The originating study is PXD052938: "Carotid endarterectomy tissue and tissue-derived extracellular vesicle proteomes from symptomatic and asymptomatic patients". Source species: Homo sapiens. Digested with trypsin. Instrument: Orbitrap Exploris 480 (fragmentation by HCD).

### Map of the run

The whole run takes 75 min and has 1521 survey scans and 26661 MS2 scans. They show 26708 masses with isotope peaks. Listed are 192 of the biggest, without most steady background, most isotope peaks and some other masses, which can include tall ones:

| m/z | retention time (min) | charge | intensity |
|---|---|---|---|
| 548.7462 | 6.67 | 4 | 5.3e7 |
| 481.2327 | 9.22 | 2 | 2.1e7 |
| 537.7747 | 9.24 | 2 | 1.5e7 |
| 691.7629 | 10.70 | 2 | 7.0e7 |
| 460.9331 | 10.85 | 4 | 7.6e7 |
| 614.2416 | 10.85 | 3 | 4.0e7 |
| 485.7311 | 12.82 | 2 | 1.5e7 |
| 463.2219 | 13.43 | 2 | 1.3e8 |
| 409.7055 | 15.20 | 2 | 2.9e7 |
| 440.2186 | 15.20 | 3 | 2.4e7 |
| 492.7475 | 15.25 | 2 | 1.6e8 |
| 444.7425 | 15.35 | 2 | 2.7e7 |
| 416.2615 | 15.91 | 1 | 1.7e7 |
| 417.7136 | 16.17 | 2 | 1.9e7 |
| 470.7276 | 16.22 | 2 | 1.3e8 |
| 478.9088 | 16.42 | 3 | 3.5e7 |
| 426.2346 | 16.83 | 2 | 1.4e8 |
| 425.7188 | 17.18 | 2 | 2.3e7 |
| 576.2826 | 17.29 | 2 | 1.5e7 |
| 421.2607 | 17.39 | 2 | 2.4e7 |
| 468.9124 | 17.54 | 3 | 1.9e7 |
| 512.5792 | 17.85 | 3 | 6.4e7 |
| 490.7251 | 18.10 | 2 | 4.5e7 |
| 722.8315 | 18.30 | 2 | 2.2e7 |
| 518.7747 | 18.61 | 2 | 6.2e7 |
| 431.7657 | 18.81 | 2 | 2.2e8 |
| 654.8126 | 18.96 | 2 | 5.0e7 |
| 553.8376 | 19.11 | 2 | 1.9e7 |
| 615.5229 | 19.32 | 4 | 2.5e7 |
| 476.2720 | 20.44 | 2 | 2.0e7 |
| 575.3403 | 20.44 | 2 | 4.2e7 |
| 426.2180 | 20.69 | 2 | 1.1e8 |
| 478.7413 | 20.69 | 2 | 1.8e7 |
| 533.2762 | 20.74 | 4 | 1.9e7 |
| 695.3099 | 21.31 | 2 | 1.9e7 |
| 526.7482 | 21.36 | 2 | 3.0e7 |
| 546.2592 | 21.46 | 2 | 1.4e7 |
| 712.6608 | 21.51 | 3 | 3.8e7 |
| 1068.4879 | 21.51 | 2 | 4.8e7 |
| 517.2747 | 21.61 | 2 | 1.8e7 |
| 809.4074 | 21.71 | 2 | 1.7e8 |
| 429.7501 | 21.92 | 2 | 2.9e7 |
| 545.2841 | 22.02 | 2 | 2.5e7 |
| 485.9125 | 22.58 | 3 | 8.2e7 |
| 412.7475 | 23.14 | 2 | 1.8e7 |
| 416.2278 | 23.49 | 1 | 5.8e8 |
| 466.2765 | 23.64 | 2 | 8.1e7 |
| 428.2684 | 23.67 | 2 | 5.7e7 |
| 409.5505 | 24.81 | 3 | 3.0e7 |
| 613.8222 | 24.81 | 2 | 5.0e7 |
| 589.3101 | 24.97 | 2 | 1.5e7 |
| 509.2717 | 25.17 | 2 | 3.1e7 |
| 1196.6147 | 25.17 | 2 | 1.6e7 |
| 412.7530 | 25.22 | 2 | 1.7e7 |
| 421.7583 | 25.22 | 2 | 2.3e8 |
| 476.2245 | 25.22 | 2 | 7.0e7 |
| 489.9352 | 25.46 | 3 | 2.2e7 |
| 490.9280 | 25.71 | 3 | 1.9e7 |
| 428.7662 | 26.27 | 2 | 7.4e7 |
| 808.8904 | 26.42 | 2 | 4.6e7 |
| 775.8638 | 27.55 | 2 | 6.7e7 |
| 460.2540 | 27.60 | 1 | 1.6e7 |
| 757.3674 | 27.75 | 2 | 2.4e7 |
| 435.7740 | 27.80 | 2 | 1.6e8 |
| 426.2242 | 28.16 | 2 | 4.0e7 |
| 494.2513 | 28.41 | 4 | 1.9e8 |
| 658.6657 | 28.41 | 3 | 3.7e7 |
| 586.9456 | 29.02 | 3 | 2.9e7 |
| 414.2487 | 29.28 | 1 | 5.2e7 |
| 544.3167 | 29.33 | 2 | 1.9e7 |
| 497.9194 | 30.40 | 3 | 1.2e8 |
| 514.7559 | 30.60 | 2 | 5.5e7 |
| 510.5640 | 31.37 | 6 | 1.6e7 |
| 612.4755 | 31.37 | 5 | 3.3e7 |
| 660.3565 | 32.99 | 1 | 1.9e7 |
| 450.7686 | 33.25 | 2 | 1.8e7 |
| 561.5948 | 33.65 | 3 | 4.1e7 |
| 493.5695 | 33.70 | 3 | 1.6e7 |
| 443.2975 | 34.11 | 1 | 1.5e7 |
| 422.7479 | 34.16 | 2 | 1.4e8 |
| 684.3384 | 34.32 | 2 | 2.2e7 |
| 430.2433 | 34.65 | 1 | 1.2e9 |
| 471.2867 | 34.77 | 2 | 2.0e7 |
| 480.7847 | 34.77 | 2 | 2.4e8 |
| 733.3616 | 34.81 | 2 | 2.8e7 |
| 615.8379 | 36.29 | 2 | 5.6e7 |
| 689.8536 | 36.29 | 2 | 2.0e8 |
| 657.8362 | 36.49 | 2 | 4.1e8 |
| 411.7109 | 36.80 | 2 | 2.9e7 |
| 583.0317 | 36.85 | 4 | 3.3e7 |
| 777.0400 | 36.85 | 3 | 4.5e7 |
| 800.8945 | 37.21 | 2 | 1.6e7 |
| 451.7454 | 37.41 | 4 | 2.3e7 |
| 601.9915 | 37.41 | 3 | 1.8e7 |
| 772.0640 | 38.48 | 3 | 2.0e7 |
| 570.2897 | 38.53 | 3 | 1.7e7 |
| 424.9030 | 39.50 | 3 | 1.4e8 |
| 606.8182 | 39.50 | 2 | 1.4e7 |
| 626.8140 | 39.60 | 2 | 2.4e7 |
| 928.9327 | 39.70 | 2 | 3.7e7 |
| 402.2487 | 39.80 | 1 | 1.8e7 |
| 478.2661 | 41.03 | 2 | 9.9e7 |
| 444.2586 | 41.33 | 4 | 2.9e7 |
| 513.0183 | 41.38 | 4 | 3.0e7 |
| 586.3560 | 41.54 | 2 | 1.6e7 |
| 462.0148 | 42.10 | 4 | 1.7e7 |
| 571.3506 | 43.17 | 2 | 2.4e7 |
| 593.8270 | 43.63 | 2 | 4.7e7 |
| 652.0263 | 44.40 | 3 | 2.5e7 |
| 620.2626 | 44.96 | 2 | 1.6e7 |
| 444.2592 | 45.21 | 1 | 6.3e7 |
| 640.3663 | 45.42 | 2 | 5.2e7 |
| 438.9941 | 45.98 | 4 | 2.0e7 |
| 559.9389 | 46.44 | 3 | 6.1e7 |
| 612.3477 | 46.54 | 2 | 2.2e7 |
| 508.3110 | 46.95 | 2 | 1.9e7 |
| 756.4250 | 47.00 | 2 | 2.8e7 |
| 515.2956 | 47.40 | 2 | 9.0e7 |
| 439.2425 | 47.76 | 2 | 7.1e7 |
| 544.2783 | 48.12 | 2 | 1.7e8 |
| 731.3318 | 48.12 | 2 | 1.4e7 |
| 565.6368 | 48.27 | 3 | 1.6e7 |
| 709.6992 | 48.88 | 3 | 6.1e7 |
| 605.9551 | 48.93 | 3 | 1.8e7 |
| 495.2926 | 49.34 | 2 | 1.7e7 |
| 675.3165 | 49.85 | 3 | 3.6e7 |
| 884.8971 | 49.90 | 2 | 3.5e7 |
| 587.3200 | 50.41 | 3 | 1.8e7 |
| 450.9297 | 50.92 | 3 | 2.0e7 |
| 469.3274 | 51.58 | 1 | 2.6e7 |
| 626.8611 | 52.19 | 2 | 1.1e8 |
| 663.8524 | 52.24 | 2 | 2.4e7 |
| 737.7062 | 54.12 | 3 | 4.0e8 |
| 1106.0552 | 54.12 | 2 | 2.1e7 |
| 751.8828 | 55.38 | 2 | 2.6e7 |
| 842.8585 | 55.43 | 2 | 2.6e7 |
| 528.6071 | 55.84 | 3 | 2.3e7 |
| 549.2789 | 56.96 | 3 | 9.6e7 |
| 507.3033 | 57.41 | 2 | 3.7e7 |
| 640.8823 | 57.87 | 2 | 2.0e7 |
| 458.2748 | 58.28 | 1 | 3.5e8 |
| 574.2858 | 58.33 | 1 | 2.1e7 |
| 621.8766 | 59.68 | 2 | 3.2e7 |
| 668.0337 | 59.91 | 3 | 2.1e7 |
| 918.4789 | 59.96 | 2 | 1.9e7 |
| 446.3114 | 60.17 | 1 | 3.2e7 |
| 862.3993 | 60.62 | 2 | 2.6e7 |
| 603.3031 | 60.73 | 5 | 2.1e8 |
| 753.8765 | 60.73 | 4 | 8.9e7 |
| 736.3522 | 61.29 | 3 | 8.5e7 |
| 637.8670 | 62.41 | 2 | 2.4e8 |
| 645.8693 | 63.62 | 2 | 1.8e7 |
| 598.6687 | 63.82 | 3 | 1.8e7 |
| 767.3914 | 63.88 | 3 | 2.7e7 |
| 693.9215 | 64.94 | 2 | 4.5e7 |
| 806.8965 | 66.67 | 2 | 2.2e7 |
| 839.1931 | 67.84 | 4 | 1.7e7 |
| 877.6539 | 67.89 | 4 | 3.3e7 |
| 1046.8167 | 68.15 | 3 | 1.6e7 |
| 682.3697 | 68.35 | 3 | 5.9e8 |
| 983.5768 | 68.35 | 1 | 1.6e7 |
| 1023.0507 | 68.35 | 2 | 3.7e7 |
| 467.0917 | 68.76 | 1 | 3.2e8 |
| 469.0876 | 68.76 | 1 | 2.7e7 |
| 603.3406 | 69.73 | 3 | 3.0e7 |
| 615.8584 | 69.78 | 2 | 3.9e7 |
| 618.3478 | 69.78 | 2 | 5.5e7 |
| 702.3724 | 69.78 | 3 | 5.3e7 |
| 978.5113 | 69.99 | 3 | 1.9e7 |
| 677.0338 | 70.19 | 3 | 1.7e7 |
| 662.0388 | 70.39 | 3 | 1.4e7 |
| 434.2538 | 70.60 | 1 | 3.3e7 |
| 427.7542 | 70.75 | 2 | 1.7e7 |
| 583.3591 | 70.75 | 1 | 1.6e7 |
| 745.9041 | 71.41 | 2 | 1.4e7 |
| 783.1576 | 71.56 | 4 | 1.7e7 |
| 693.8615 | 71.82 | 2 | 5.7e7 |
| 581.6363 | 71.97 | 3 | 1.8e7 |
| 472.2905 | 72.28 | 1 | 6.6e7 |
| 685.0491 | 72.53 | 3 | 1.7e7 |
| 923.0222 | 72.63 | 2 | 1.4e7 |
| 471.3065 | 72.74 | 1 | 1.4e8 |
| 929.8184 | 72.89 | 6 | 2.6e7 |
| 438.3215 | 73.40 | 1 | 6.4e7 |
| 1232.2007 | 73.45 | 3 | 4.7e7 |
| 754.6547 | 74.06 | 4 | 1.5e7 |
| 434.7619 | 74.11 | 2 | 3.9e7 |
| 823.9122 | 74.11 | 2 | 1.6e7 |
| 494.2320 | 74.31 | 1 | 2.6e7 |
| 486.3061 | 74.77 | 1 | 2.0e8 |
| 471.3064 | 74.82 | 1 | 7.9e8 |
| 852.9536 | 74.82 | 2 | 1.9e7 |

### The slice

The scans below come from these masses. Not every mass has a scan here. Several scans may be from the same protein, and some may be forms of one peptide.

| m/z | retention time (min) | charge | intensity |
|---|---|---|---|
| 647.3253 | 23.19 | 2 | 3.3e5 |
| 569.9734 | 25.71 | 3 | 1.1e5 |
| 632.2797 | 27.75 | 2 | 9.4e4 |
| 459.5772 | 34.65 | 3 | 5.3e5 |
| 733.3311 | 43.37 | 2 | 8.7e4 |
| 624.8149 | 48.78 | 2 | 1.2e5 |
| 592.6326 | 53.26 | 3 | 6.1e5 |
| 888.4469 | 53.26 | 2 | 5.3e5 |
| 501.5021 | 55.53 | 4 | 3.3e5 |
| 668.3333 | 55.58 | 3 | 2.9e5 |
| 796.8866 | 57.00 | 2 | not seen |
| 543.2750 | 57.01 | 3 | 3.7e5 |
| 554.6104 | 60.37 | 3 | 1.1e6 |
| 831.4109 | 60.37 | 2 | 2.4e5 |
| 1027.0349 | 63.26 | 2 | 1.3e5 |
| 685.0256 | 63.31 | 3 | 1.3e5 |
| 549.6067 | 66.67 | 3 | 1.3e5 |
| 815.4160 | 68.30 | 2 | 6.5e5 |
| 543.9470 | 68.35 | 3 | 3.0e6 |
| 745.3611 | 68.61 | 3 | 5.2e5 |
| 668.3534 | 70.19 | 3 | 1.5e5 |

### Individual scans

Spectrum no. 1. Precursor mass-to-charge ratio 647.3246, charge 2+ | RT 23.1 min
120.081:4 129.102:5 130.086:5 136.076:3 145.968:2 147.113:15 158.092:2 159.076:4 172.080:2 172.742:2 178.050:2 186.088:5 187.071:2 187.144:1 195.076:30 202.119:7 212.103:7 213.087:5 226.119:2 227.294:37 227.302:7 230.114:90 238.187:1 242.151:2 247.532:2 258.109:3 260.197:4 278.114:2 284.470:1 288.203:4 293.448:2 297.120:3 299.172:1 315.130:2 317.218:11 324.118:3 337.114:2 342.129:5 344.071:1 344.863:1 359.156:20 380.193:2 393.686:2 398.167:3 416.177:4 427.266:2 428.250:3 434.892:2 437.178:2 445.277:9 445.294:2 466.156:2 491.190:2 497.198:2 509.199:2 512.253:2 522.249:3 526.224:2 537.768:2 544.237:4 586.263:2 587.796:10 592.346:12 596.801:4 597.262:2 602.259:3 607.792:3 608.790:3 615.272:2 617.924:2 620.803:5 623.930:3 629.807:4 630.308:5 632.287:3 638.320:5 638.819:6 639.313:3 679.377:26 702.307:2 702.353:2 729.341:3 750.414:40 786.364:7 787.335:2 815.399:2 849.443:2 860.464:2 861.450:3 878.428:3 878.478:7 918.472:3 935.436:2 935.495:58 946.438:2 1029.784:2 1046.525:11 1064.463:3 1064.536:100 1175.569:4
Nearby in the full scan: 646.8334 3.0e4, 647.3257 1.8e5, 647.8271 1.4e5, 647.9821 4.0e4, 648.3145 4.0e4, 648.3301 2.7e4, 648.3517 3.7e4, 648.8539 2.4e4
Proposed sequence: TQEGQASFQGLK
Confidence in the match: 99%
Protein: Apolipoprotein B-100 (APOB, P04114)
Annotated peaks: {"120.08": "imm F", "129.10": "y1-H2O", "130.09": "y1-NH3", "147.11": "y1", "158.09": "GQ-CO internal", "159.08": "AS internal", "186.09": "GQ internal", "187.07": "EG internal", "202.12": "a2", "212.10": "b2-H2O", "213.09": "b2-NH3", "230.11": "b2", "258.11": "QE internal", "260.20": "y2", "297.12": "QEG-H2O internal", "299.17": "QGL internal", "315.13": "QEG internal", "317.22": "y3", "342.13": "b3-NH3", "359.16": "b3", "398.17": "b4-H2O", "416.18": "b4", "427.27": "y4-H2O", "428.25": "y4-NH3", "445.28": "y4", "526.22": "b5-H2O", "544.24": "b5", "587.80": "y11-H2O 2+", "592.35": "y5", "596.80": "y11 2+", "597.26": "b6-H2O", "615.27": "b6", "638.32": "prec-H2O 2+", "638.82": "prec-H2O 2+ iso1", "679.38": "y6", "702.31": "b7", "750.41": "y7", "860.46": "y8-H2O", "861.45": "y8-NH3", "878.48": "y8", "918.47": "y9-NH3", "935.50": "y9", "1046.53": "y10-H2O", "1064.54": "y10", "1175.57": "y11-NH3"}

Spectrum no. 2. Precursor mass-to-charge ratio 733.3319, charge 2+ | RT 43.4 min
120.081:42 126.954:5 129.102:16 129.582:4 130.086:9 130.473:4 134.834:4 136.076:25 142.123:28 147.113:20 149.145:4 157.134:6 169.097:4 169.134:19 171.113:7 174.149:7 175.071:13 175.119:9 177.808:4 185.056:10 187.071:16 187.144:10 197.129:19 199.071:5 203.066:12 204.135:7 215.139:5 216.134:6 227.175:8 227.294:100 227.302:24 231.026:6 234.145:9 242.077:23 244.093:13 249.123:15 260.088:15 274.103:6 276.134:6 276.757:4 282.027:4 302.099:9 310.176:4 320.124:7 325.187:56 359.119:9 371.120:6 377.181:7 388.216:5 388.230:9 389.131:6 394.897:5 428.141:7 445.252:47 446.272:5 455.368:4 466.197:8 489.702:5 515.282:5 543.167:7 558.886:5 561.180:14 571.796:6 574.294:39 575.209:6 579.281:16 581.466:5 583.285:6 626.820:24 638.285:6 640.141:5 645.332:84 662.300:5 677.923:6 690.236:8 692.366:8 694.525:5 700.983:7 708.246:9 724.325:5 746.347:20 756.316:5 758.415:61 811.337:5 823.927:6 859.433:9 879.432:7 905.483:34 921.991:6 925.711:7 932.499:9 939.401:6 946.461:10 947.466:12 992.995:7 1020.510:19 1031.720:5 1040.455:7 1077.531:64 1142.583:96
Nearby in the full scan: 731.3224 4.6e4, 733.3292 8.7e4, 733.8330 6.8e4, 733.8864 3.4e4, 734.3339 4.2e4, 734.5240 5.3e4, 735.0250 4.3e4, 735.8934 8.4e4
Proposed sequence: DSGEGDFLAEGGGVR
Confidence in the match: 99%
Protein: Fibrinogen alpha chain (FGA, P02671)
Annotated peaks: {"120.08": "imm F", "175.07": "a2", "175.12": "y1", "185.06": "b2-H2O", "203.07": "b2", "242.08": "b3-H2O", "244.09": "GEG internal", "260.09": "b3", "274.10": "SGE internal", "302.10": "EGD internal", "320.12": "GDF internal", "359.12": "GEGD internal", "371.12": "b4-H2O", "388.23": "y4", "389.13": "b4", "428.14": "b5-H2O", "445.25": "y5", "543.17": "b6-H2O", "561.18": "b6", "574.29": "y6", "645.33": "y7", "690.24": "b7-H2O", "708.25": "b7", "724.33": "prec-H2O 2+", "758.42": "y8", "905.48": "y9", "1020.51": "y10", "1077.53": "y11"}

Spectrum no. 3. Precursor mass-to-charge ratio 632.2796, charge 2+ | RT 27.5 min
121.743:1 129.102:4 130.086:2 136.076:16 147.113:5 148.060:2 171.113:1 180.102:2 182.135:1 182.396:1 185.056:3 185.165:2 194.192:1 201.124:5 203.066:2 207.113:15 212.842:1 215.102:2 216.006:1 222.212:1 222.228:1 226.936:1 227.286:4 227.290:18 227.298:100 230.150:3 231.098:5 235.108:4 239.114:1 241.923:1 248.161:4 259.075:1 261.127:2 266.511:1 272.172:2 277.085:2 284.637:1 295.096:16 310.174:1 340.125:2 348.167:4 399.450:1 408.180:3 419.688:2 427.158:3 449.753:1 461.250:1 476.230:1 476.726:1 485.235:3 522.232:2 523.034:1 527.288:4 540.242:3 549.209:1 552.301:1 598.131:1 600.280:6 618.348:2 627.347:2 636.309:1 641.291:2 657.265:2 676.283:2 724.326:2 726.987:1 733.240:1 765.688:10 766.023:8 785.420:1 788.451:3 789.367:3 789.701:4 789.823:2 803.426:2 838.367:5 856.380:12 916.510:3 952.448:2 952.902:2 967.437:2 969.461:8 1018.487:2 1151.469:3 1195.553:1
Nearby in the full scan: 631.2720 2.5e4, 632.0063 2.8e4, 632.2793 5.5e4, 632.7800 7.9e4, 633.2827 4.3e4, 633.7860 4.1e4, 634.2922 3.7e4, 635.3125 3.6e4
Proposed sequence: DSHSLTTNIM(ox)E
Confidence in the match: 99%
Protein: Fibrinogen alpha chain (FGA, P02671)
Annotated peaks: {"148.06": "y1", "185.06": "b2-H2O", "203.07": "b2", "231.10": "y2-CH4SO", "277.09": "y2-H2O", "295.10": "y2", "340.13": "b3", "408.18": "y3", "419.69": "b8-H2O 2+", "427.16": "b4", "476.23": "b9-H2O 2+", "476.73": "b9-NH3 2+", "485.24": "b9 2+", "540.24": "b5", "600.28": "prec-CH4SO 2+", "641.29": "b6", "724.33": "y6", "838.37": "b8-H2O", "856.38": "b8", "969.46": "b9"}

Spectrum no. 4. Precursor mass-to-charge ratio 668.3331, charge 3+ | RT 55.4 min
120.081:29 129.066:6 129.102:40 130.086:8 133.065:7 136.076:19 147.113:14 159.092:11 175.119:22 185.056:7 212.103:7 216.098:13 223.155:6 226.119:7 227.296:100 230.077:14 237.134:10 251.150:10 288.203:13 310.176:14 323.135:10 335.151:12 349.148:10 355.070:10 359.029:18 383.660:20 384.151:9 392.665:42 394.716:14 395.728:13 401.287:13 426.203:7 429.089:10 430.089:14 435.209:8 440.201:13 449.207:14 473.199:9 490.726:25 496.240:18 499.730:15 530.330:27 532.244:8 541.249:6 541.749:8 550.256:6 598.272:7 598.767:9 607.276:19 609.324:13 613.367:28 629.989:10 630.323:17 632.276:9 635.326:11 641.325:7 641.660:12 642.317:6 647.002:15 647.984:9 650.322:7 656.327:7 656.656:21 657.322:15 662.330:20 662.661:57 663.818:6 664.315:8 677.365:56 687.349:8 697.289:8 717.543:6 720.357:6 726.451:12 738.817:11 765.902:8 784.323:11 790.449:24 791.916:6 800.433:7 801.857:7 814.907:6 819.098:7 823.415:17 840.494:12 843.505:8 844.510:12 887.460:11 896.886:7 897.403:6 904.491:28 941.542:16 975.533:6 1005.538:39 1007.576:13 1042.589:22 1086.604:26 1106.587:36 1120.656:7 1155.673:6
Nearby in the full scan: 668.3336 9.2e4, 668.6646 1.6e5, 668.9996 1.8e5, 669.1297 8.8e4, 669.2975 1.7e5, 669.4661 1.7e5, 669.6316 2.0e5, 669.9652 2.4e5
Proposed sequence: NN(deam)KDSHSLTTNIM(ox)EILR
Confidence in the match: 65%
Competing matches: N(deam)NKDSHSLTTNIM(ox)EILR (prob. 30%)
Protein: Fibrinogen alpha chain (FGA, P02671)
Annotated peaks, taking the likeliest candidate: {"175.12": "y1", "216.10": "TN internal", "230.08": "b2", "288.20": "y2", "349.15": "b6 2+", "383.66": "b7-H2O 2+", "384.15": "b7-NH3 2+", "392.67": "b7 2+", "395.73": "y6 2+", "401.29": "y3", "440.20": "b8-H2O 2+", "449.21": "b8 2+", "473.20": "b4", "490.73": "b9-H2O 2+", "499.73": "b9 2+", "530.33": "y4", "541.25": "b10-H2O 2+", "541.75": "b10-H2O 2+ iso1", "550.26": "b10 2+", "598.27": "b11-H2O 2+", "598.77": "b11-NH3 2+", "607.28": "b11 2+", "613.37": "y5-CH4SO", "630.32": "y16 3+", "647.00": "prec-CH4SO 3+", "662.33": "prec-H2O 3+", "662.66": "prec-NH3 3+", "663.82": "b12 2+", "664.32": "b12 2+ iso1", "677.37": "y5", "697.29": "b6", "726.45": "y6-CH4SO", "765.90": "y13 2+", "784.32": "b7", "790.45": "y6", "801.86": "b14 2+", "814.91": "y14-NH3 2+", "823.42": "y14 2+", "840.49": "y7-CH4SO", "887.46": "y15 2+", "897.40": "b8", "904.49": "y7", "941.54": "y8-CH4SO", "1005.54": "y8", "1042.59": "y9-CH4SO", "1106.59": "y9", "1155.67": "y10-CH4SO"}

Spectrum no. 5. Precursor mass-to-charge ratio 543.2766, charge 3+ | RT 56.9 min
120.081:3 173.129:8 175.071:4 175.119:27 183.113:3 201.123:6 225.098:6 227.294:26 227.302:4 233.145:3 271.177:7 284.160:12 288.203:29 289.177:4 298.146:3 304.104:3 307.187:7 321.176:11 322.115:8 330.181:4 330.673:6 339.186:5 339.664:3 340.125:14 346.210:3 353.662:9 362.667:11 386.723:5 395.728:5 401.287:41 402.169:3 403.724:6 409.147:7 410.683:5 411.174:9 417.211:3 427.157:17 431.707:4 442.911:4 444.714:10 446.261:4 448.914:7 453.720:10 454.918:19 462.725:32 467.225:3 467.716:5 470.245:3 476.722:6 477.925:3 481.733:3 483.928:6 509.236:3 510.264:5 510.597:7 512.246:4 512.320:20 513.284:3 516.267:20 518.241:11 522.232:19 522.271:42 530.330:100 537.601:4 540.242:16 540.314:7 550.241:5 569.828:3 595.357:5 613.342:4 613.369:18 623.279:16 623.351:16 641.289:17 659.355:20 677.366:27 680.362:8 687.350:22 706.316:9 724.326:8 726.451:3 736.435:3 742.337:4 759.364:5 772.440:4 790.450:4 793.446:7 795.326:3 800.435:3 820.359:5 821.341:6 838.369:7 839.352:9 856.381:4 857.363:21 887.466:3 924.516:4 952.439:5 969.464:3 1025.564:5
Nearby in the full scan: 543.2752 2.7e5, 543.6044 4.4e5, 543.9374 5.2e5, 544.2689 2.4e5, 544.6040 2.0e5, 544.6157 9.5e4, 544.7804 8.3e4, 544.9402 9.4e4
Compared with scan 3, this peptide measures about 364.26 Da heavier. The peaks in common include that scan's b3, b4, b5 and b6.
Proposed sequence: DSHSLTT(-h2o)NIM(ox)EILR
Confidence in the match: 80%
Competing matches: DSHSLT(-h2o)TNIM(ox)EILR (prob. 5%)
Protein: Fibrinogen alpha chain (FGA, P02671)
Annotated peaks, taking the likeliest candidate: {"173.13": "SL-CO internal", "175.07": "a2", "175.12": "y1", "183.11": "SL-H2O internal", "201.12": "SL internal", "225.10": "SH internal", "271.18": "y2-NH3", "288.20": "y2", "307.19": "y5-CH4SO 2+", "322.12": "b3-H2O", "330.18": "y5-H2O 2+", "330.67": "y5-NH3 2+", "339.19": "y5 2+", "340.13": "b3", "353.66": "b7-H2O 2+", "362.67": "b7 2+", "386.72": "y6-H2O 2+", "395.73": "y6 2+", "401.29": "y3", "409.15": "b4-H2O", "410.68": "b8-H2O 2+", "411.17": "b8-NH3 2+", "427.16": "b4", "467.23": "b9-H2O 2+", "467.72": "b9-NH3 2+", "512.25": "a5", "512.32": "y4-H2O", "522.23": "b5-H2O", "530.33": "y4", "537.60": "prec-NH3 3+", "540.24": "b5", "613.37": "y5-CH4SO", "623.28": "b6-H2O", "641.29": "b6", "659.36": "y5-H2O", "677.37": "y5", "706.32": "b7-H2O", "724.33": "b7", "726.45": "y6-CH4SO", "772.44": "y6-H2O", "790.45": "y6", "820.36": "b8-H2O", "821.34": "b8-NH3", "838.37": "b8", "887.47": "y7-NH3"}

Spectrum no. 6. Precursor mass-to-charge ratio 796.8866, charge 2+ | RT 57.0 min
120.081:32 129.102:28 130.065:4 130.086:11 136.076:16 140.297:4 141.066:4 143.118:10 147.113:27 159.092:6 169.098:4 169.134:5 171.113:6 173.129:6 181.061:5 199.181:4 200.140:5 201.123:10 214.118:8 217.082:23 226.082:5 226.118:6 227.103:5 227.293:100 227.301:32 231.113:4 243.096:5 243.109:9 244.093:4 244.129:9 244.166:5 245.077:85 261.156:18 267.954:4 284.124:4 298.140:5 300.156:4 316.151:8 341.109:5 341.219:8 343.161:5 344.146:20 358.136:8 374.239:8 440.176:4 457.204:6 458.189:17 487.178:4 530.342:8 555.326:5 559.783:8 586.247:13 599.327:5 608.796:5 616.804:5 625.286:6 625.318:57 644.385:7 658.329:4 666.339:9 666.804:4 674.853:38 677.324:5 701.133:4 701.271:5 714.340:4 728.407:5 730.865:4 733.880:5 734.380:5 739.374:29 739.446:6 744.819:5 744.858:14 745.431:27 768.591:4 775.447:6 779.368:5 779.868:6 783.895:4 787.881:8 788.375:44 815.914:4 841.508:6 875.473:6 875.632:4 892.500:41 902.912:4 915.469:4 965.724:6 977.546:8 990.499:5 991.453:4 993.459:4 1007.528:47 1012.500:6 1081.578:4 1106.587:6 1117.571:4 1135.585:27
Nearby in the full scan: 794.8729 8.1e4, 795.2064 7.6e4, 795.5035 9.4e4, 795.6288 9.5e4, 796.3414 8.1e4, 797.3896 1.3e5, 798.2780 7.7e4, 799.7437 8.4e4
Proposed sequence: DEVNQDFTNRINK
Confidence in the match: 99%
Protein: Fibrinogen alpha chain (FGA, P02671)
Annotated peaks: {"120.08": "imm F", "129.10": "y1-H2O", "130.09": "y1-NH3", "147.11": "y1", "214.12": "VN internal", "217.08": "a2", "243.11": "NQ internal", "244.09": "QD internal", "244.13": "y2-NH3", "245.08": "b2", "261.16": "y2", "316.15": "a3", "343.16": "EVN internal", "344.15": "b3", "358.14": "NQD internal", "374.24": "y3", "440.18": "b4-H2O", "457.20": "VNQD internal", "458.19": "b4", "530.34": "y4", "559.78": "y9-NH3 2+", "586.25": "b5", "616.80": "y10-NH3 2+", "625.32": "y10 2+", "644.39": "y5", "666.34": "y11-NH3 2+", "674.85": "y11 2+", "701.27": "b6", "728.41": "y6-NH3", "730.87": "y12-NH3 2+", "739.37": "y12 2+", "745.43": "y6", "787.88": "prec-H2O 2+", "788.38": "prec-NH3 2+", "875.47": "y7-NH3", "892.50": "y7", "990.50": "y8-NH3", "1007.53": "y8", "1117.57": "y9-H2O", "1135.59": "y9"}

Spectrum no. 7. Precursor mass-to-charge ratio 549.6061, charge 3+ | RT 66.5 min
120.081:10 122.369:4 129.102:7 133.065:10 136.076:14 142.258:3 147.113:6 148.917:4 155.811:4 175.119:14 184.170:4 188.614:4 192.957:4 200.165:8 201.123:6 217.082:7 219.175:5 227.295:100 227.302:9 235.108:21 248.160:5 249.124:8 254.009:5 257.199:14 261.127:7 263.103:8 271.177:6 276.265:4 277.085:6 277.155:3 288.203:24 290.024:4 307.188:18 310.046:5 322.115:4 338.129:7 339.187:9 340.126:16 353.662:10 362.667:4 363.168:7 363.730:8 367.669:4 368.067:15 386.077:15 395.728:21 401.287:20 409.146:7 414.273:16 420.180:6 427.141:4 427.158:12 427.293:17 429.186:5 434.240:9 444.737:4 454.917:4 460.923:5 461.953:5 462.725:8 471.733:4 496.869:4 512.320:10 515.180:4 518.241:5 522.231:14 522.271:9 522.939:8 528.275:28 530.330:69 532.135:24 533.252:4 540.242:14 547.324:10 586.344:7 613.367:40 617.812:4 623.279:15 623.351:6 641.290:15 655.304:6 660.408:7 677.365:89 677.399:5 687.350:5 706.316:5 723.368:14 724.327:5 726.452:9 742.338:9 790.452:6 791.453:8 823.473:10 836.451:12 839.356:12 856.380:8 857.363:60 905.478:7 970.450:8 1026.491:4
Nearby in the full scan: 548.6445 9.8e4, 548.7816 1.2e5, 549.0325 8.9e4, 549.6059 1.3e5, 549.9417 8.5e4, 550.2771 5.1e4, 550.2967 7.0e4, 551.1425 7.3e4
Relative to scan 3, this peptide measures about 383.25 Da heavier. Shared peaks include that scan's b3, b4, b5 and b6.
Proposed sequence: DSHSLTTN(deam)IM(ox)EILR
Confidence in the match: 99%
Protein: Fibrinogen alpha chain (FGA, P02671)
Annotated peaks: {"175.12": "y1", "201.12": "SL internal", "217.08": "TN(deam) internal", "261.13": "IM(ox) internal", "271.18": "y2-NH3", "277.09": "M(ox)E internal", "288.20": "y2", "307.19": "y5-CH4SO 2+", "322.12": "b3-H2O", "339.19": "y5 2+", "340.13": "b3", "362.67": "b7-H2O 2+", "363.73": "y6-CH4SO 2+", "395.73": "y6 2+", "401.29": "y3", "409.15": "b4-H2O", "420.18": "b8-H2O 2+", "427.16": "b4", "429.19": "b8 2+", "512.32": "y4-H2O", "522.23": "b5-H2O", "528.28": "prec-CH4SO 3+", "530.33": "y4", "540.24": "b5", "613.37": "y5-CH4SO", "623.28": "b6-H2O", "641.29": "b6", "677.37": "y5", "724.33": "b7-H2O", "726.45": "y6-CH4SO", "742.34": "b7", "790.45": "y6", "839.36": "b8-H2O", "857.36": "b8", "905.48": "y7", "970.45": "b9"}

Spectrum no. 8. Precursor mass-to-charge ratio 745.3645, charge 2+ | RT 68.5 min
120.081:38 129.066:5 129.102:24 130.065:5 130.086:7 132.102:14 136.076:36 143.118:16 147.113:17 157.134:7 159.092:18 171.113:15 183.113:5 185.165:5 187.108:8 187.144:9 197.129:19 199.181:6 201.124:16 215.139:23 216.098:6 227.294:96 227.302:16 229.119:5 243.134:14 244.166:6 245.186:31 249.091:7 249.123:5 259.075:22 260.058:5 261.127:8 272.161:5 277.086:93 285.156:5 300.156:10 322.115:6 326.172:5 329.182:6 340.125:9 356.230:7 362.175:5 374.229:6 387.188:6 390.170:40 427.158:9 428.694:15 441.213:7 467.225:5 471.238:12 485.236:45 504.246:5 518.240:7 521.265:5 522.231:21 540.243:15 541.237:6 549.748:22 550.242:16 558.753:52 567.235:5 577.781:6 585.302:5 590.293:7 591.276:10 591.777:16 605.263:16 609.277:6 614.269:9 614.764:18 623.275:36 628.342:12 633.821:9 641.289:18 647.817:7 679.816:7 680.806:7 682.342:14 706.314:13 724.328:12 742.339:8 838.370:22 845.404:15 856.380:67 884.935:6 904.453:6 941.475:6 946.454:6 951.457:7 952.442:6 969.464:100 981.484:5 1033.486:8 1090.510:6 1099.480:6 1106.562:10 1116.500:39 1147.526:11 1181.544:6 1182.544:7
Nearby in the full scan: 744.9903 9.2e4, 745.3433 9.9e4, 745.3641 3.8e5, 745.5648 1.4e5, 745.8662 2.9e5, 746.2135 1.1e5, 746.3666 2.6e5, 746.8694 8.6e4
Compared with scan 3, the neutral mass is about 226.17 Da heavier. The peaks in common include that scan's b3, b4, b5, b6, b8, b9 and b9 2+. Shifted by that mass: scan 3's y1 to 374.23 (y3 here), y2 to 521.27 (y4 here).
Proposed sequence: DSHSLTTNIM(ox)EIL
Confidence in the match: 99%
Protein: Fibrinogen alpha chain (FGA, P02671)
Annotated peaks: {"132.10": "y1", "183.11": "SL-H2O internal", "187.14": "LT-CO internal", "197.13": "LT-H2O internal", "201.12": "SL internal", "215.14": "LT internal", "216.10": "TN internal", "243.13": "EI internal", "245.19": "y2", "249.09": "M(ox)E-CO internal", "259.08": "M(ox)E-H2O internal", "261.13": "IM(ox) internal", "277.09": "M(ox)E internal", "322.12": "b3-H2O", "329.18": "TNI internal", "340.13": "b3", "374.23": "y3", "390.17": "IM(ox)E internal", "427.16": "b4", "428.69": "b8 2+", "485.24": "b9 2+", "521.27": "y4", "522.23": "b5-H2O", "540.24": "b5", "549.75": "b10-H2O 2+", "550.24": "b10-NH3 2+", "558.75": "b10 2+", "614.27": "b11-H2O 2+", "614.76": "b11-NH3 2+", "623.28": "b11 2+", "641.29": "b6", "679.82": "b12 2+", "724.33": "b7-H2O", "742.34": "b7", "838.37": "b8-H2O", "856.38": "b8", "941.48": "a9", "951.46": "b9-H2O", "952.44": "b9-NH3", "969.46": "b9", "1099.48": "b10-NH3", "1116.50": "b10", "1181.54": "b11-CH4SO", "1182.54": "b11-CH4SO iso1"}

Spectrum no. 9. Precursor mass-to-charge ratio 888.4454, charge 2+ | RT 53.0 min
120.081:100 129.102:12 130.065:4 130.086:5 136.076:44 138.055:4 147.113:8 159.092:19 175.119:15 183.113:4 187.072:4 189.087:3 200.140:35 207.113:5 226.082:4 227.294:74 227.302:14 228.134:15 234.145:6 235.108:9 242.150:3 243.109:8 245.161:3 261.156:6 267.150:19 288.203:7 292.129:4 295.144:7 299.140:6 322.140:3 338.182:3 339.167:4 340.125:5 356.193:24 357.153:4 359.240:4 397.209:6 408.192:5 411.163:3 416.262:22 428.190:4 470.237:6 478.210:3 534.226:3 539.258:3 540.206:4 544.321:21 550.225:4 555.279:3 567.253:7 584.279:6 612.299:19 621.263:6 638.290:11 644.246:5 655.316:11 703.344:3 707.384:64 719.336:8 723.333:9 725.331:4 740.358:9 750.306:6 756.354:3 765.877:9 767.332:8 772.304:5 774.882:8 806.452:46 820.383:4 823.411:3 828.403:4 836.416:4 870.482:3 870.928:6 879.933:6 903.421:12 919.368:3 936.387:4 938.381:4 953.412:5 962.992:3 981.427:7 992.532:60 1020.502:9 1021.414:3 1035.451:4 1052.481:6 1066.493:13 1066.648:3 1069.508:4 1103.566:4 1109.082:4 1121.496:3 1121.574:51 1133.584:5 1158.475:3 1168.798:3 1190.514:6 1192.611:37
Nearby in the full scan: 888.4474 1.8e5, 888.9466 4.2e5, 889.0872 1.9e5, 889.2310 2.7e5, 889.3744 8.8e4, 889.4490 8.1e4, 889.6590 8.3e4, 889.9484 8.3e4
Proposed sequence: NLQNNAEWVYQGAIR
Confidence in the match: 99%
Protein: Apolipoprotein B-100 (APOB, P04114)
Annotated peaks: {"136.08": "imm Y", "159.09": "imm W", "175.12": "y1", "200.14": "a2", "228.13": "b2", "242.15": "LQ internal", "243.11": "QN internal", "288.20": "y2", "292.13": "YQ internal", "338.18": "b3-H2O", "339.17": "b3-NH3", "356.19": "b3", "357.15": "QNN internal", "359.24": "y3", "416.26": "y4", "428.19": "QNNA internal", "470.24": "b4", "544.32": "y5", "567.25": "b5-NH3", "584.28": "b5", "638.29": "b6-NH3", "655.32": "b6", "707.38": "y6", "765.88": "y13-H2O 2+", "767.33": "b7-NH3", "774.88": "y13 2+", "806.45": "y7", "879.93": "prec-NH3 2+", "953.41": "b8-NH3", "992.53": "y8", "1052.48": "b9-NH3", "1069.51": "b9", "1103.57": "y9-H2O", "1121.57": "y9", "1192.61": "y10"}

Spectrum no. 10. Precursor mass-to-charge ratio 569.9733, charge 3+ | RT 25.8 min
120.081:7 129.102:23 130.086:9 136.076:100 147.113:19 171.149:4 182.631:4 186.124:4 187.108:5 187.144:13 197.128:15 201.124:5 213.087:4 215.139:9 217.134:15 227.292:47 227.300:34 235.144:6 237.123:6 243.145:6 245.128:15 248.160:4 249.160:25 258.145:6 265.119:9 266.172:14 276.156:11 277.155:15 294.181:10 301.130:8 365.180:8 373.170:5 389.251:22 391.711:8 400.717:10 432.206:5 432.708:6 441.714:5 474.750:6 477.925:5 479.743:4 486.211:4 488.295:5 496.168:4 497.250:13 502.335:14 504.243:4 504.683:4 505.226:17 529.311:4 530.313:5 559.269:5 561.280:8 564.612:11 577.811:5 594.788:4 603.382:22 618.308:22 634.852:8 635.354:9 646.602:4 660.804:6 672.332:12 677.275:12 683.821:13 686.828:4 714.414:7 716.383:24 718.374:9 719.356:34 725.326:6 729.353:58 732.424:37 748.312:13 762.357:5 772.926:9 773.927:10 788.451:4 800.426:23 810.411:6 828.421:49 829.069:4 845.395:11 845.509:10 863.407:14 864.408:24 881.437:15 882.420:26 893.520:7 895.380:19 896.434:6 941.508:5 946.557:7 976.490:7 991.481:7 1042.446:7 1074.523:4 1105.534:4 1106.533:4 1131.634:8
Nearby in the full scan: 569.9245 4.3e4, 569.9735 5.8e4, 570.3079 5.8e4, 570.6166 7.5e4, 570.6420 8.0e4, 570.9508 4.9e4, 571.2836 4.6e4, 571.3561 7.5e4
Proposed sequence: YLYHGQTLETLGGKK
Confidence in the match: 99%
Protein: Transforming growth factor-beta-induced protein ig-h3 (TGFBI, Q15582)
Annotated peaks: {"129.10": "y1-H2O", "130.09": "y1-NH3", "136.08": "imm Y", "147.11": "y1", "243.15": "GGK internal", "249.16": "a2", "277.16": "b2", "373.17": "b6-NH3 2+", "389.25": "y4", "432.21": "b7 2+", "477.93": "y13 3+", "479.74": "b8-H2O 2+", "486.21": "YHGQ internal", "502.34": "y5", "559.27": "b4-H2O", "594.79": "b10-H2O 2+", "603.38": "y6", "634.85": "y12 2+", "635.35": "y12 2+ iso1", "714.41": "y7-H2O", "716.38": "y13 2+", "732.42": "y7", "762.36": "b6", "772.93": "y14 2+", "845.40": "b7-H2O", "845.51": "y8", "863.41": "b7", "946.56": "y9", "976.49": "b8", "1105.53": "b9", "1106.53": "b9 iso1", "1131.63": "y11"}

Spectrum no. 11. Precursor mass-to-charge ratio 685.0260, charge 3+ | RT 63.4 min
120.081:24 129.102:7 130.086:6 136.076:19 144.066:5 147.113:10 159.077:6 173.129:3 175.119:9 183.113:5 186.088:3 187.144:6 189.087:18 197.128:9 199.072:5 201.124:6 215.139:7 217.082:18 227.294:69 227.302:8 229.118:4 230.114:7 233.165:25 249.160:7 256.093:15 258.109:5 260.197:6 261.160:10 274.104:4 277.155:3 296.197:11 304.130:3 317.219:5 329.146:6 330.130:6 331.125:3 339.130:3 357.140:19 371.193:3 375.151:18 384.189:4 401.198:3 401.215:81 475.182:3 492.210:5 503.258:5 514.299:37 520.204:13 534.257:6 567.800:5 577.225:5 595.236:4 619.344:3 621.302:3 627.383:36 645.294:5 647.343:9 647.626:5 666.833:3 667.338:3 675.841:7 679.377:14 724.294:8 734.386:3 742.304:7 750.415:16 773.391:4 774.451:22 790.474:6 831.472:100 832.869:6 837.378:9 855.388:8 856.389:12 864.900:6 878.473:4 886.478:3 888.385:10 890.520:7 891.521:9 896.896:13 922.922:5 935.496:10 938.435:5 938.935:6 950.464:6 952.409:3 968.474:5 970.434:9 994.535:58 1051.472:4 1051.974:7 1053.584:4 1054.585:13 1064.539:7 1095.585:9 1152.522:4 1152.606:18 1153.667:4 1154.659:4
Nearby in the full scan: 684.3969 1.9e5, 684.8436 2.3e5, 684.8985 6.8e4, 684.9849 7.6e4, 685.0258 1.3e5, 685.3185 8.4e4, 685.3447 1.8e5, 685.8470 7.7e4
Relative to scan 1, this peptide measures about 759.42 Da heavier. The peaks in common include that scan's y1, y2, y3, y6, y7, y8, y9 and y10.
Proposed sequence: LYQELLTQEGQASFQGLK
Confidence in the match: 90%
Protein: Apolipoprotein B-100 (APOB, P04114)
Annotated peaks: {"120.08": "imm F", "129.10": "y1-H2O", "130.09": "y1-NH3", "136.08": "imm Y", "147.11": "y1", "249.16": "a2", "260.20": "y2", "277.16": "b2", "317.22": "y3", "534.26": "b4", "619.34": "a5", "647.34": "b5", "679.38": "y6", "750.42": "y7", "878.47": "y8", "935.50": "y9", "1064.54": "y10"}

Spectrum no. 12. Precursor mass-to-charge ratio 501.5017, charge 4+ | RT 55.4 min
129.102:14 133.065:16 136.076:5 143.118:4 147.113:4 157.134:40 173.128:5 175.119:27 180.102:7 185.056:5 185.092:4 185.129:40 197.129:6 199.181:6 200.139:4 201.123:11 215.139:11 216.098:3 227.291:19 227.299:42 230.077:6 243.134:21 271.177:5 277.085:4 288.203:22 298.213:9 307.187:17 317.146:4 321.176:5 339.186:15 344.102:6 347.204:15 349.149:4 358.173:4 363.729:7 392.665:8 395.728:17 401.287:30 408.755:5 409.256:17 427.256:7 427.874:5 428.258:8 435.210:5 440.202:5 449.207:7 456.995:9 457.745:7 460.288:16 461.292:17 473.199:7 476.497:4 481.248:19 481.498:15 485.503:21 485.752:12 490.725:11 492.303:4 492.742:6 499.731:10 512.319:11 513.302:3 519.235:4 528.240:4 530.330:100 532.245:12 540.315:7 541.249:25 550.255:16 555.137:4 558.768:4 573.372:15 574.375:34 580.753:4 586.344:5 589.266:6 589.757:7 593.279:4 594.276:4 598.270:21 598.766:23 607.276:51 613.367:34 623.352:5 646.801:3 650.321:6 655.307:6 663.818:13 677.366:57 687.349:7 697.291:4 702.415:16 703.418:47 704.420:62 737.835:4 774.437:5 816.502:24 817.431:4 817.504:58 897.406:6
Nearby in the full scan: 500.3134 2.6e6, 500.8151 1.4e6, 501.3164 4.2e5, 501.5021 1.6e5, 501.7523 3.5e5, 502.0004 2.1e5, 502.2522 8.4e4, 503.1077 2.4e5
Against scan 7, the neutral mass is about 356.18 Da heavier. The peaks in common include that scan's y1, y2, y3, y4, y5, y5 2+ and y6 2+. Shifted by that mass, divided by the ion's charge: scan 7's b8 2+ to 607.28 (b11 2+ here).
Proposed sequence: N(deam)NKDSHSLTTNIM(ox)EILR
Confidence in the match: 60%
Competing matches: NN(deam)KDSHSLTTNIM(ox)EILR (prob. 40%)
Protein: Fibrinogen alpha chain (FGA, P02671)
Annotated peaks, taking the likeliest candidate: {"175.12": "y1", "230.08": "b2", "271.18": "y2-NH3", "288.20": "y2", "307.19": "y5-CH4SO 2+", "317.15": "TTN internal", "339.19": "y5 2+", "349.15": "b6 2+", "358.17": "b3", "363.73": "y6-CH4SO 2+", "392.67": "b7 2+", "395.73": "y6 2+", "401.29": "y3", "440.20": "b8-H2O 2+", "449.21": "b8 2+", "473.20": "b4", "485.50": "prec-CH4SO 4+", "485.75": "prec-CH4SO 4+ iso1", "490.73": "b9-H2O 2+", "499.73": "b9 2+", "512.32": "y4-H2O", "513.30": "y4-NH3", "530.33": "y4", "541.25": "b10-H2O 2+", "550.26": "b10 2+", "598.27": "b11-H2O 2+", "598.77": "b11-NH3 2+", "607.28": "b11 2+", "613.37": "y5-CH4SO", "655.31": "b12-NH3 2+", "663.82": "b12 2+", "677.37": "y5", "697.29": "b6", "897.41": "b8"}

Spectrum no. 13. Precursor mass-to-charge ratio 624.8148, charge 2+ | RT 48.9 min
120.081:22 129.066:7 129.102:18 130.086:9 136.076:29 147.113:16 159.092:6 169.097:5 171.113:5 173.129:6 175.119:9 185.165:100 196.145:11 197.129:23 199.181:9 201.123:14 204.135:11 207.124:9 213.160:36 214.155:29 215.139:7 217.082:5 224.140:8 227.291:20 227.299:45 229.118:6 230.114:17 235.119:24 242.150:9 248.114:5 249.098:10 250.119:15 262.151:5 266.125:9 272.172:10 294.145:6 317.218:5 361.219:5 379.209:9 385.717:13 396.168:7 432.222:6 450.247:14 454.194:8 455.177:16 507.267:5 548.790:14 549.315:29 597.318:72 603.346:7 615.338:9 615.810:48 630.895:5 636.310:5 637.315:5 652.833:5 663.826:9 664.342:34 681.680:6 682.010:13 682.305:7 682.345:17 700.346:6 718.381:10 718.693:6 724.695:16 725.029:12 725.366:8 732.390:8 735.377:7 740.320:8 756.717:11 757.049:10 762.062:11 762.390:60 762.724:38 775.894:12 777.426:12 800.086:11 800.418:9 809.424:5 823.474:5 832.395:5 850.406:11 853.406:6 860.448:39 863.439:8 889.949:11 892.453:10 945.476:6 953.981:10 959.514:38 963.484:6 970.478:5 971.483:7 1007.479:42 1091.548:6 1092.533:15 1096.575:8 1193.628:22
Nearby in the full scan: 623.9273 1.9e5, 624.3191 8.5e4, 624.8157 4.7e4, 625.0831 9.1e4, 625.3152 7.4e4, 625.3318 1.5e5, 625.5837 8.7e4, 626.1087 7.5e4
Proposed sequence: QIDDIDVRFQ
Confidence in the match: 99%
Protein: Apolipoprotein B-100 (APOB, P04114)
Annotated peaks: {"120.08": "imm F", "129.07": "y1-H2O", "214.16": "a2", "224.14": "b2-H2O", "242.15": "b2", "294.15": "y2", "450.25": "y3", "454.19": "b4-H2O", "455.18": "b4-NH3", "549.32": "y4", "615.81": "prec-H2O 2+", "664.34": "y5", "682.31": "b6-H2O", "777.43": "y6", "892.45": "y7", "1007.48": "y8"}

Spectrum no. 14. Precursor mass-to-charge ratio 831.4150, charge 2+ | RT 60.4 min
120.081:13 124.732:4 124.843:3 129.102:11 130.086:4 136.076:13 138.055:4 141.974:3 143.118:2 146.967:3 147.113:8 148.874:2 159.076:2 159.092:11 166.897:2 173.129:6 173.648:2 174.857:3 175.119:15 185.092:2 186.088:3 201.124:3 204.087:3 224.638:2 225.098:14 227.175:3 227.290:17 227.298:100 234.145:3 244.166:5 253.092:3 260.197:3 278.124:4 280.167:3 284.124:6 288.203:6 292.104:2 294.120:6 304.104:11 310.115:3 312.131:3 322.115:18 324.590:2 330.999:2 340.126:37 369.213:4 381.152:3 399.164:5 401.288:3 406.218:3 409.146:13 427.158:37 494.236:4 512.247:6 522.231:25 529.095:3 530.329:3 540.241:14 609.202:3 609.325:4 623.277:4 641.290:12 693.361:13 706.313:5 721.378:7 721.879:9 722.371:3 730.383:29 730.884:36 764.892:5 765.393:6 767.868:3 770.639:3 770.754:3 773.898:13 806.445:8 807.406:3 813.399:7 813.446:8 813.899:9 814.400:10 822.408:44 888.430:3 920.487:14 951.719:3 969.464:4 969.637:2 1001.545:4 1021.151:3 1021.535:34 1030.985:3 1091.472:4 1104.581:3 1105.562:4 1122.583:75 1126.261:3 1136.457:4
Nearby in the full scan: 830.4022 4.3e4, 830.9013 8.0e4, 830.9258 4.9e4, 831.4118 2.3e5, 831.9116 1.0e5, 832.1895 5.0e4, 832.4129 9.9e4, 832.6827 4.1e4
Compared with scan 7, the neutral mass is about 15.02 Da heavier. Recurring here: scan 7's b3, b4, b5, b6, y1, y2, y3 and y4. Moved by the same mass: that scan's y7 to 920.49.
Proposed sequence: DSHSLTTNIM(diox)EILR
Confidence in the match: 90%
Protein: Fibrinogen alpha chain (FGA, P02671)
Annotated peaks: {"173.13": "SL-CO internal", "175.12": "y1", "201.12": "SL internal", "225.10": "SH internal", "227.18": "IL internal", "288.20": "y2", "312.13": "a3", "322.12": "b3-H2O", "340.13": "b3", "399.16": "a4", "401.29": "y3", "409.15": "b4-H2O", "427.16": "b4", "512.25": "a5", "522.23": "b5-H2O", "530.33": "y4", "540.24": "b5", "623.28": "b6-H2O", "641.29": "b6", "693.36": "y5", "721.38": "y12-H2O 2+", "721.88": "y12-H2O 2+ iso1", "730.38": "y12 2+", "730.88": "y12 2+ iso1", "764.89": "y13-H2O 2+", "765.39": "y13-H2O 2+ iso1", "773.90": "y13 2+", "806.45": "y6", "822.41": "prec-H2O 2+", "920.49": "y7", "969.46": "b9", "1021.54": "y8", "1104.58": "y9-H2O", "1105.56": "y9-NH3", "1122.58": "y9"}

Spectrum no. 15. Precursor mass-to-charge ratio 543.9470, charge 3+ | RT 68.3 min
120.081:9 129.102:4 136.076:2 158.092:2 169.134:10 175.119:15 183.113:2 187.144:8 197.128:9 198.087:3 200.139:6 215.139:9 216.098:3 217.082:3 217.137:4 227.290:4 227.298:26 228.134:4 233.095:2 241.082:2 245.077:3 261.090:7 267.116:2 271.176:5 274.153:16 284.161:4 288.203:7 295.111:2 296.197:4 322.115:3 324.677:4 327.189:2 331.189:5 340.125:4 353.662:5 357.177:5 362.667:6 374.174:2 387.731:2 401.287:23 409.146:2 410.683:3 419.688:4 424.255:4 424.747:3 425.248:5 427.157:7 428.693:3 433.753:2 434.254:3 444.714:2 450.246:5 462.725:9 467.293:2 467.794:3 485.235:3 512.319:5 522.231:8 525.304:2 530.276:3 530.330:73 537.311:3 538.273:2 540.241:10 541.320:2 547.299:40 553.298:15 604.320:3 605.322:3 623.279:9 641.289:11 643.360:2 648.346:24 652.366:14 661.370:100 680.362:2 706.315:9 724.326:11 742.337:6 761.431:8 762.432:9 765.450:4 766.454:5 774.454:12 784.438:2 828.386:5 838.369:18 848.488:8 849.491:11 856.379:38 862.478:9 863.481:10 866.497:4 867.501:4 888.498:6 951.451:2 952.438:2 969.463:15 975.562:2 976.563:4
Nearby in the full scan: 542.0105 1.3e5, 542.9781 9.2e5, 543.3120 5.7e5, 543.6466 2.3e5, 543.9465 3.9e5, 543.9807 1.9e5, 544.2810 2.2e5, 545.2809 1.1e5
Compared with scan 14, this peptide measures about 32.00 Da lighter. Recurring here: scan 14's b4, b5, b6, b9, y1, y2, y3 and y4. Shifted by that mass: scan 14's y5 to 661.37, y6 to 774.45, y7 to 888.50.
Proposed sequence: DSHSLTTNIMEILR
Confidence in the match: 99%
Protein: Fibrinogen alpha chain (FGA, P02671)
Annotated peaks: {"158.09": "y1-NH3", "175.12": "y1", "187.14": "LT-CO internal", "197.13": "LT-H2O internal", "198.09": "TN-H2O internal", "200.14": "NI-CO internal", "215.14": "LT internal", "216.10": "TN internal", "228.13": "NI internal", "233.10": "ME-CO internal", "261.09": "ME internal", "271.18": "y2-NH3", "288.20": "y2", "322.12": "b3-H2O", "331.19": "y5 2+", "340.13": "b3", "362.67": "b7-H2O 2+", "374.17": "IME internal", "387.73": "y6 2+", "401.29": "y3", "409.15": "b4-H2O", "419.69": "b8-H2O 2+", "427.16": "b4", "428.69": "b8 2+", "485.24": "b9 2+", "512.32": "y4-H2O", "522.23": "b5-H2O", "530.33": "y4", "538.27": "prec-NH3 3+", "540.24": "b5", "623.28": "b6-H2O", "641.29": "b6", "643.36": "y5-H2O", "661.37": "y5", "724.33": "b7-H2O", "742.34": "b7", "774.45": "y6", "828.39": "a8", "838.37": "b8-H2O", "856.38": "b8", "888.50": "y7", "951.45": "b9-H2O", "952.44": "b9-NH3", "969.46": "b9"}

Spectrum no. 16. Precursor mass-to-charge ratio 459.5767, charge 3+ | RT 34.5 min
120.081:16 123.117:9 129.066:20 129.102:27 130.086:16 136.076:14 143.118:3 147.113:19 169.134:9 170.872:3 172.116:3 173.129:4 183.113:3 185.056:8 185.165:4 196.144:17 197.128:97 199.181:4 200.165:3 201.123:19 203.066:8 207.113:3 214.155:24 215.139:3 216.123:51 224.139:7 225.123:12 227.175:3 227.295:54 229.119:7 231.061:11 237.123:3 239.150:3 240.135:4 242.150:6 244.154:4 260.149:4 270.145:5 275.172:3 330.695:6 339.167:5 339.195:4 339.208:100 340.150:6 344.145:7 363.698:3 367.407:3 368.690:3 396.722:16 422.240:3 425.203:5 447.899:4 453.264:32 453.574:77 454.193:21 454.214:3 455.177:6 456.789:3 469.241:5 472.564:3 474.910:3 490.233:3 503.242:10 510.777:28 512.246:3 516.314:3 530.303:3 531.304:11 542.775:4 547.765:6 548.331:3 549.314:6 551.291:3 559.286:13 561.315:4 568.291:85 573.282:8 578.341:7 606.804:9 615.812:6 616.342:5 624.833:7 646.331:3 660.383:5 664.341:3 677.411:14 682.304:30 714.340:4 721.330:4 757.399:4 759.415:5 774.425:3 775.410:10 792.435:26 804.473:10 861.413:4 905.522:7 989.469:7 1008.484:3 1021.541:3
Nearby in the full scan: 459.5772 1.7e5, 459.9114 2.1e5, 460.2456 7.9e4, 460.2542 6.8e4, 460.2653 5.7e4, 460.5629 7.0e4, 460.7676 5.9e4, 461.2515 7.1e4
Against scan 13, this peptide measures about 128.09 Da heavier. Recurring here: scan 13's b2. Moved by the same mass: scan 13's y2 to 422.24 (y3 here), y3 to 578.34 (y4 here), y4 to 677.41 (y5 here), y5 to 792.44 (y6 here), y6 to 905.52 (y7 here).
Proposed sequence: QIDDIDVRFQK
Confidence in the match: 99%
Protein: Apolipoprotein B-100 (APOB, P04114)
Annotated peaks: {"120.08": "imm F", "129.10": "y1-H2O", "130.09": "y1-NH3", "147.11": "y1", "201.12": "ID-CO internal", "203.07": "DD-CO internal", "214.16": "a2", "224.14": "b2-H2O", "225.12": "b2-NH3", "229.12": "ID internal", "231.06": "DD internal", "242.15": "b2", "275.17": "y2", "330.70": "y5-NH3 2+", "339.17": "b3-H2O", "339.21": "y5 2+", "340.15": "b3-NH3", "344.15": "IDD internal", "396.72": "y6 2+", "422.24": "y3", "453.26": "y7 2+", "453.57": "prec-H2O 3+", "454.19": "b4-H2O", "455.18": "b4-NH3", "469.24": "b8-H2O 2+", "510.78": "y8 2+", "531.30": "VRFQ internal", "542.78": "b9-H2O 2+", "559.29": "y9-H2O 2+", "561.32": "y4-NH3", "568.29": "y9 2+", "578.34": "y4", "606.80": "b10-H2O 2+", "615.81": "b10 2+", "624.83": "y10 2+", "660.38": "y5-NH3", "677.41": "y5", "682.30": "b6-H2O", "774.43": "y6-H2O", "775.41": "y6-NH3", "792.44": "y6", "905.52": "y7"}

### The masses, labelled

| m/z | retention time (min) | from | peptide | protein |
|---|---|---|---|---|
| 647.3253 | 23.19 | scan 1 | TQEGQASFQGLK | APOB |
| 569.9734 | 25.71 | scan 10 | YLYHGQTLETLGGKK | TGFBI |
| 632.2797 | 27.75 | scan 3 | DSHSLTTNIM(ox)E | FGA |
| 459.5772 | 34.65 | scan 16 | QIDDIDVRFQK | APOB |
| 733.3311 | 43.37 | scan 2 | DSGEGDFLAEGGGVR | FGA |
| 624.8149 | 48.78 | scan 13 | QIDDIDVRFQ | APOB |
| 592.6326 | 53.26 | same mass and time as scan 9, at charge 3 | NLQNNAEWVYQGAIR | APOB |
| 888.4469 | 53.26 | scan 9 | NLQNNAEWVYQGAIR | APOB |
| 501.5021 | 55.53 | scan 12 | N(deam)NKDSHSLTTNIM(ox)EILR (site uncertain) | FGA |
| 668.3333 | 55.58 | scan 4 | NN(deam)KDSHSLTTNIM(ox)EILR (site uncertain) | FGA |
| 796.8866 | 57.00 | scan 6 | DEVNQDFTNRINK | FGA |
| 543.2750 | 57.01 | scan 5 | DSHSLTT(-h2o)NIM(ox)EILR (site uncertain) | FGA |
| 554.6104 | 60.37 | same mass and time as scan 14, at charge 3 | DSHSLTTNIM(diox)EILR | FGA |
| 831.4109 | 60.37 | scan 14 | DSHSLTTNIM(diox)EILR | FGA |
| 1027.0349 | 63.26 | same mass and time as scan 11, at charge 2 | LYQELLTQEGQASFQGLK | APOB |
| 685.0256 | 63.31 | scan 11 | LYQELLTQEGQASFQGLK | APOB |
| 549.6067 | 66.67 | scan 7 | DSHSLTTN(deam)IM(ox)EILR | FGA |
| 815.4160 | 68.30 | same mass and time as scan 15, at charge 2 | DSHSLTTNIMEILR | FGA |
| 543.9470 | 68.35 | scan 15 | DSHSLTTNIMEILR | FGA |
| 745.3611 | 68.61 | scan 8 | DSHSLTTNIM(ox)EIL | FGA |
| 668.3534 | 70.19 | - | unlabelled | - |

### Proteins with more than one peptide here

- Scans 1, 9, 11, 13 and 16: 5 peptides of Apolipoprotein B-100 (APOB, P04114). These scans cover residues 4107-4132 and 4151-4168 of its 4563 residues.
- Scans 2, 3, 4, 5, 6, 7, 8, 12, 14 and 15: 6 peptides of Fibrinogen alpha chain (FGA, P02671). These scans cover residues 21-35, 75-87 and 98-114 of its 866 residues.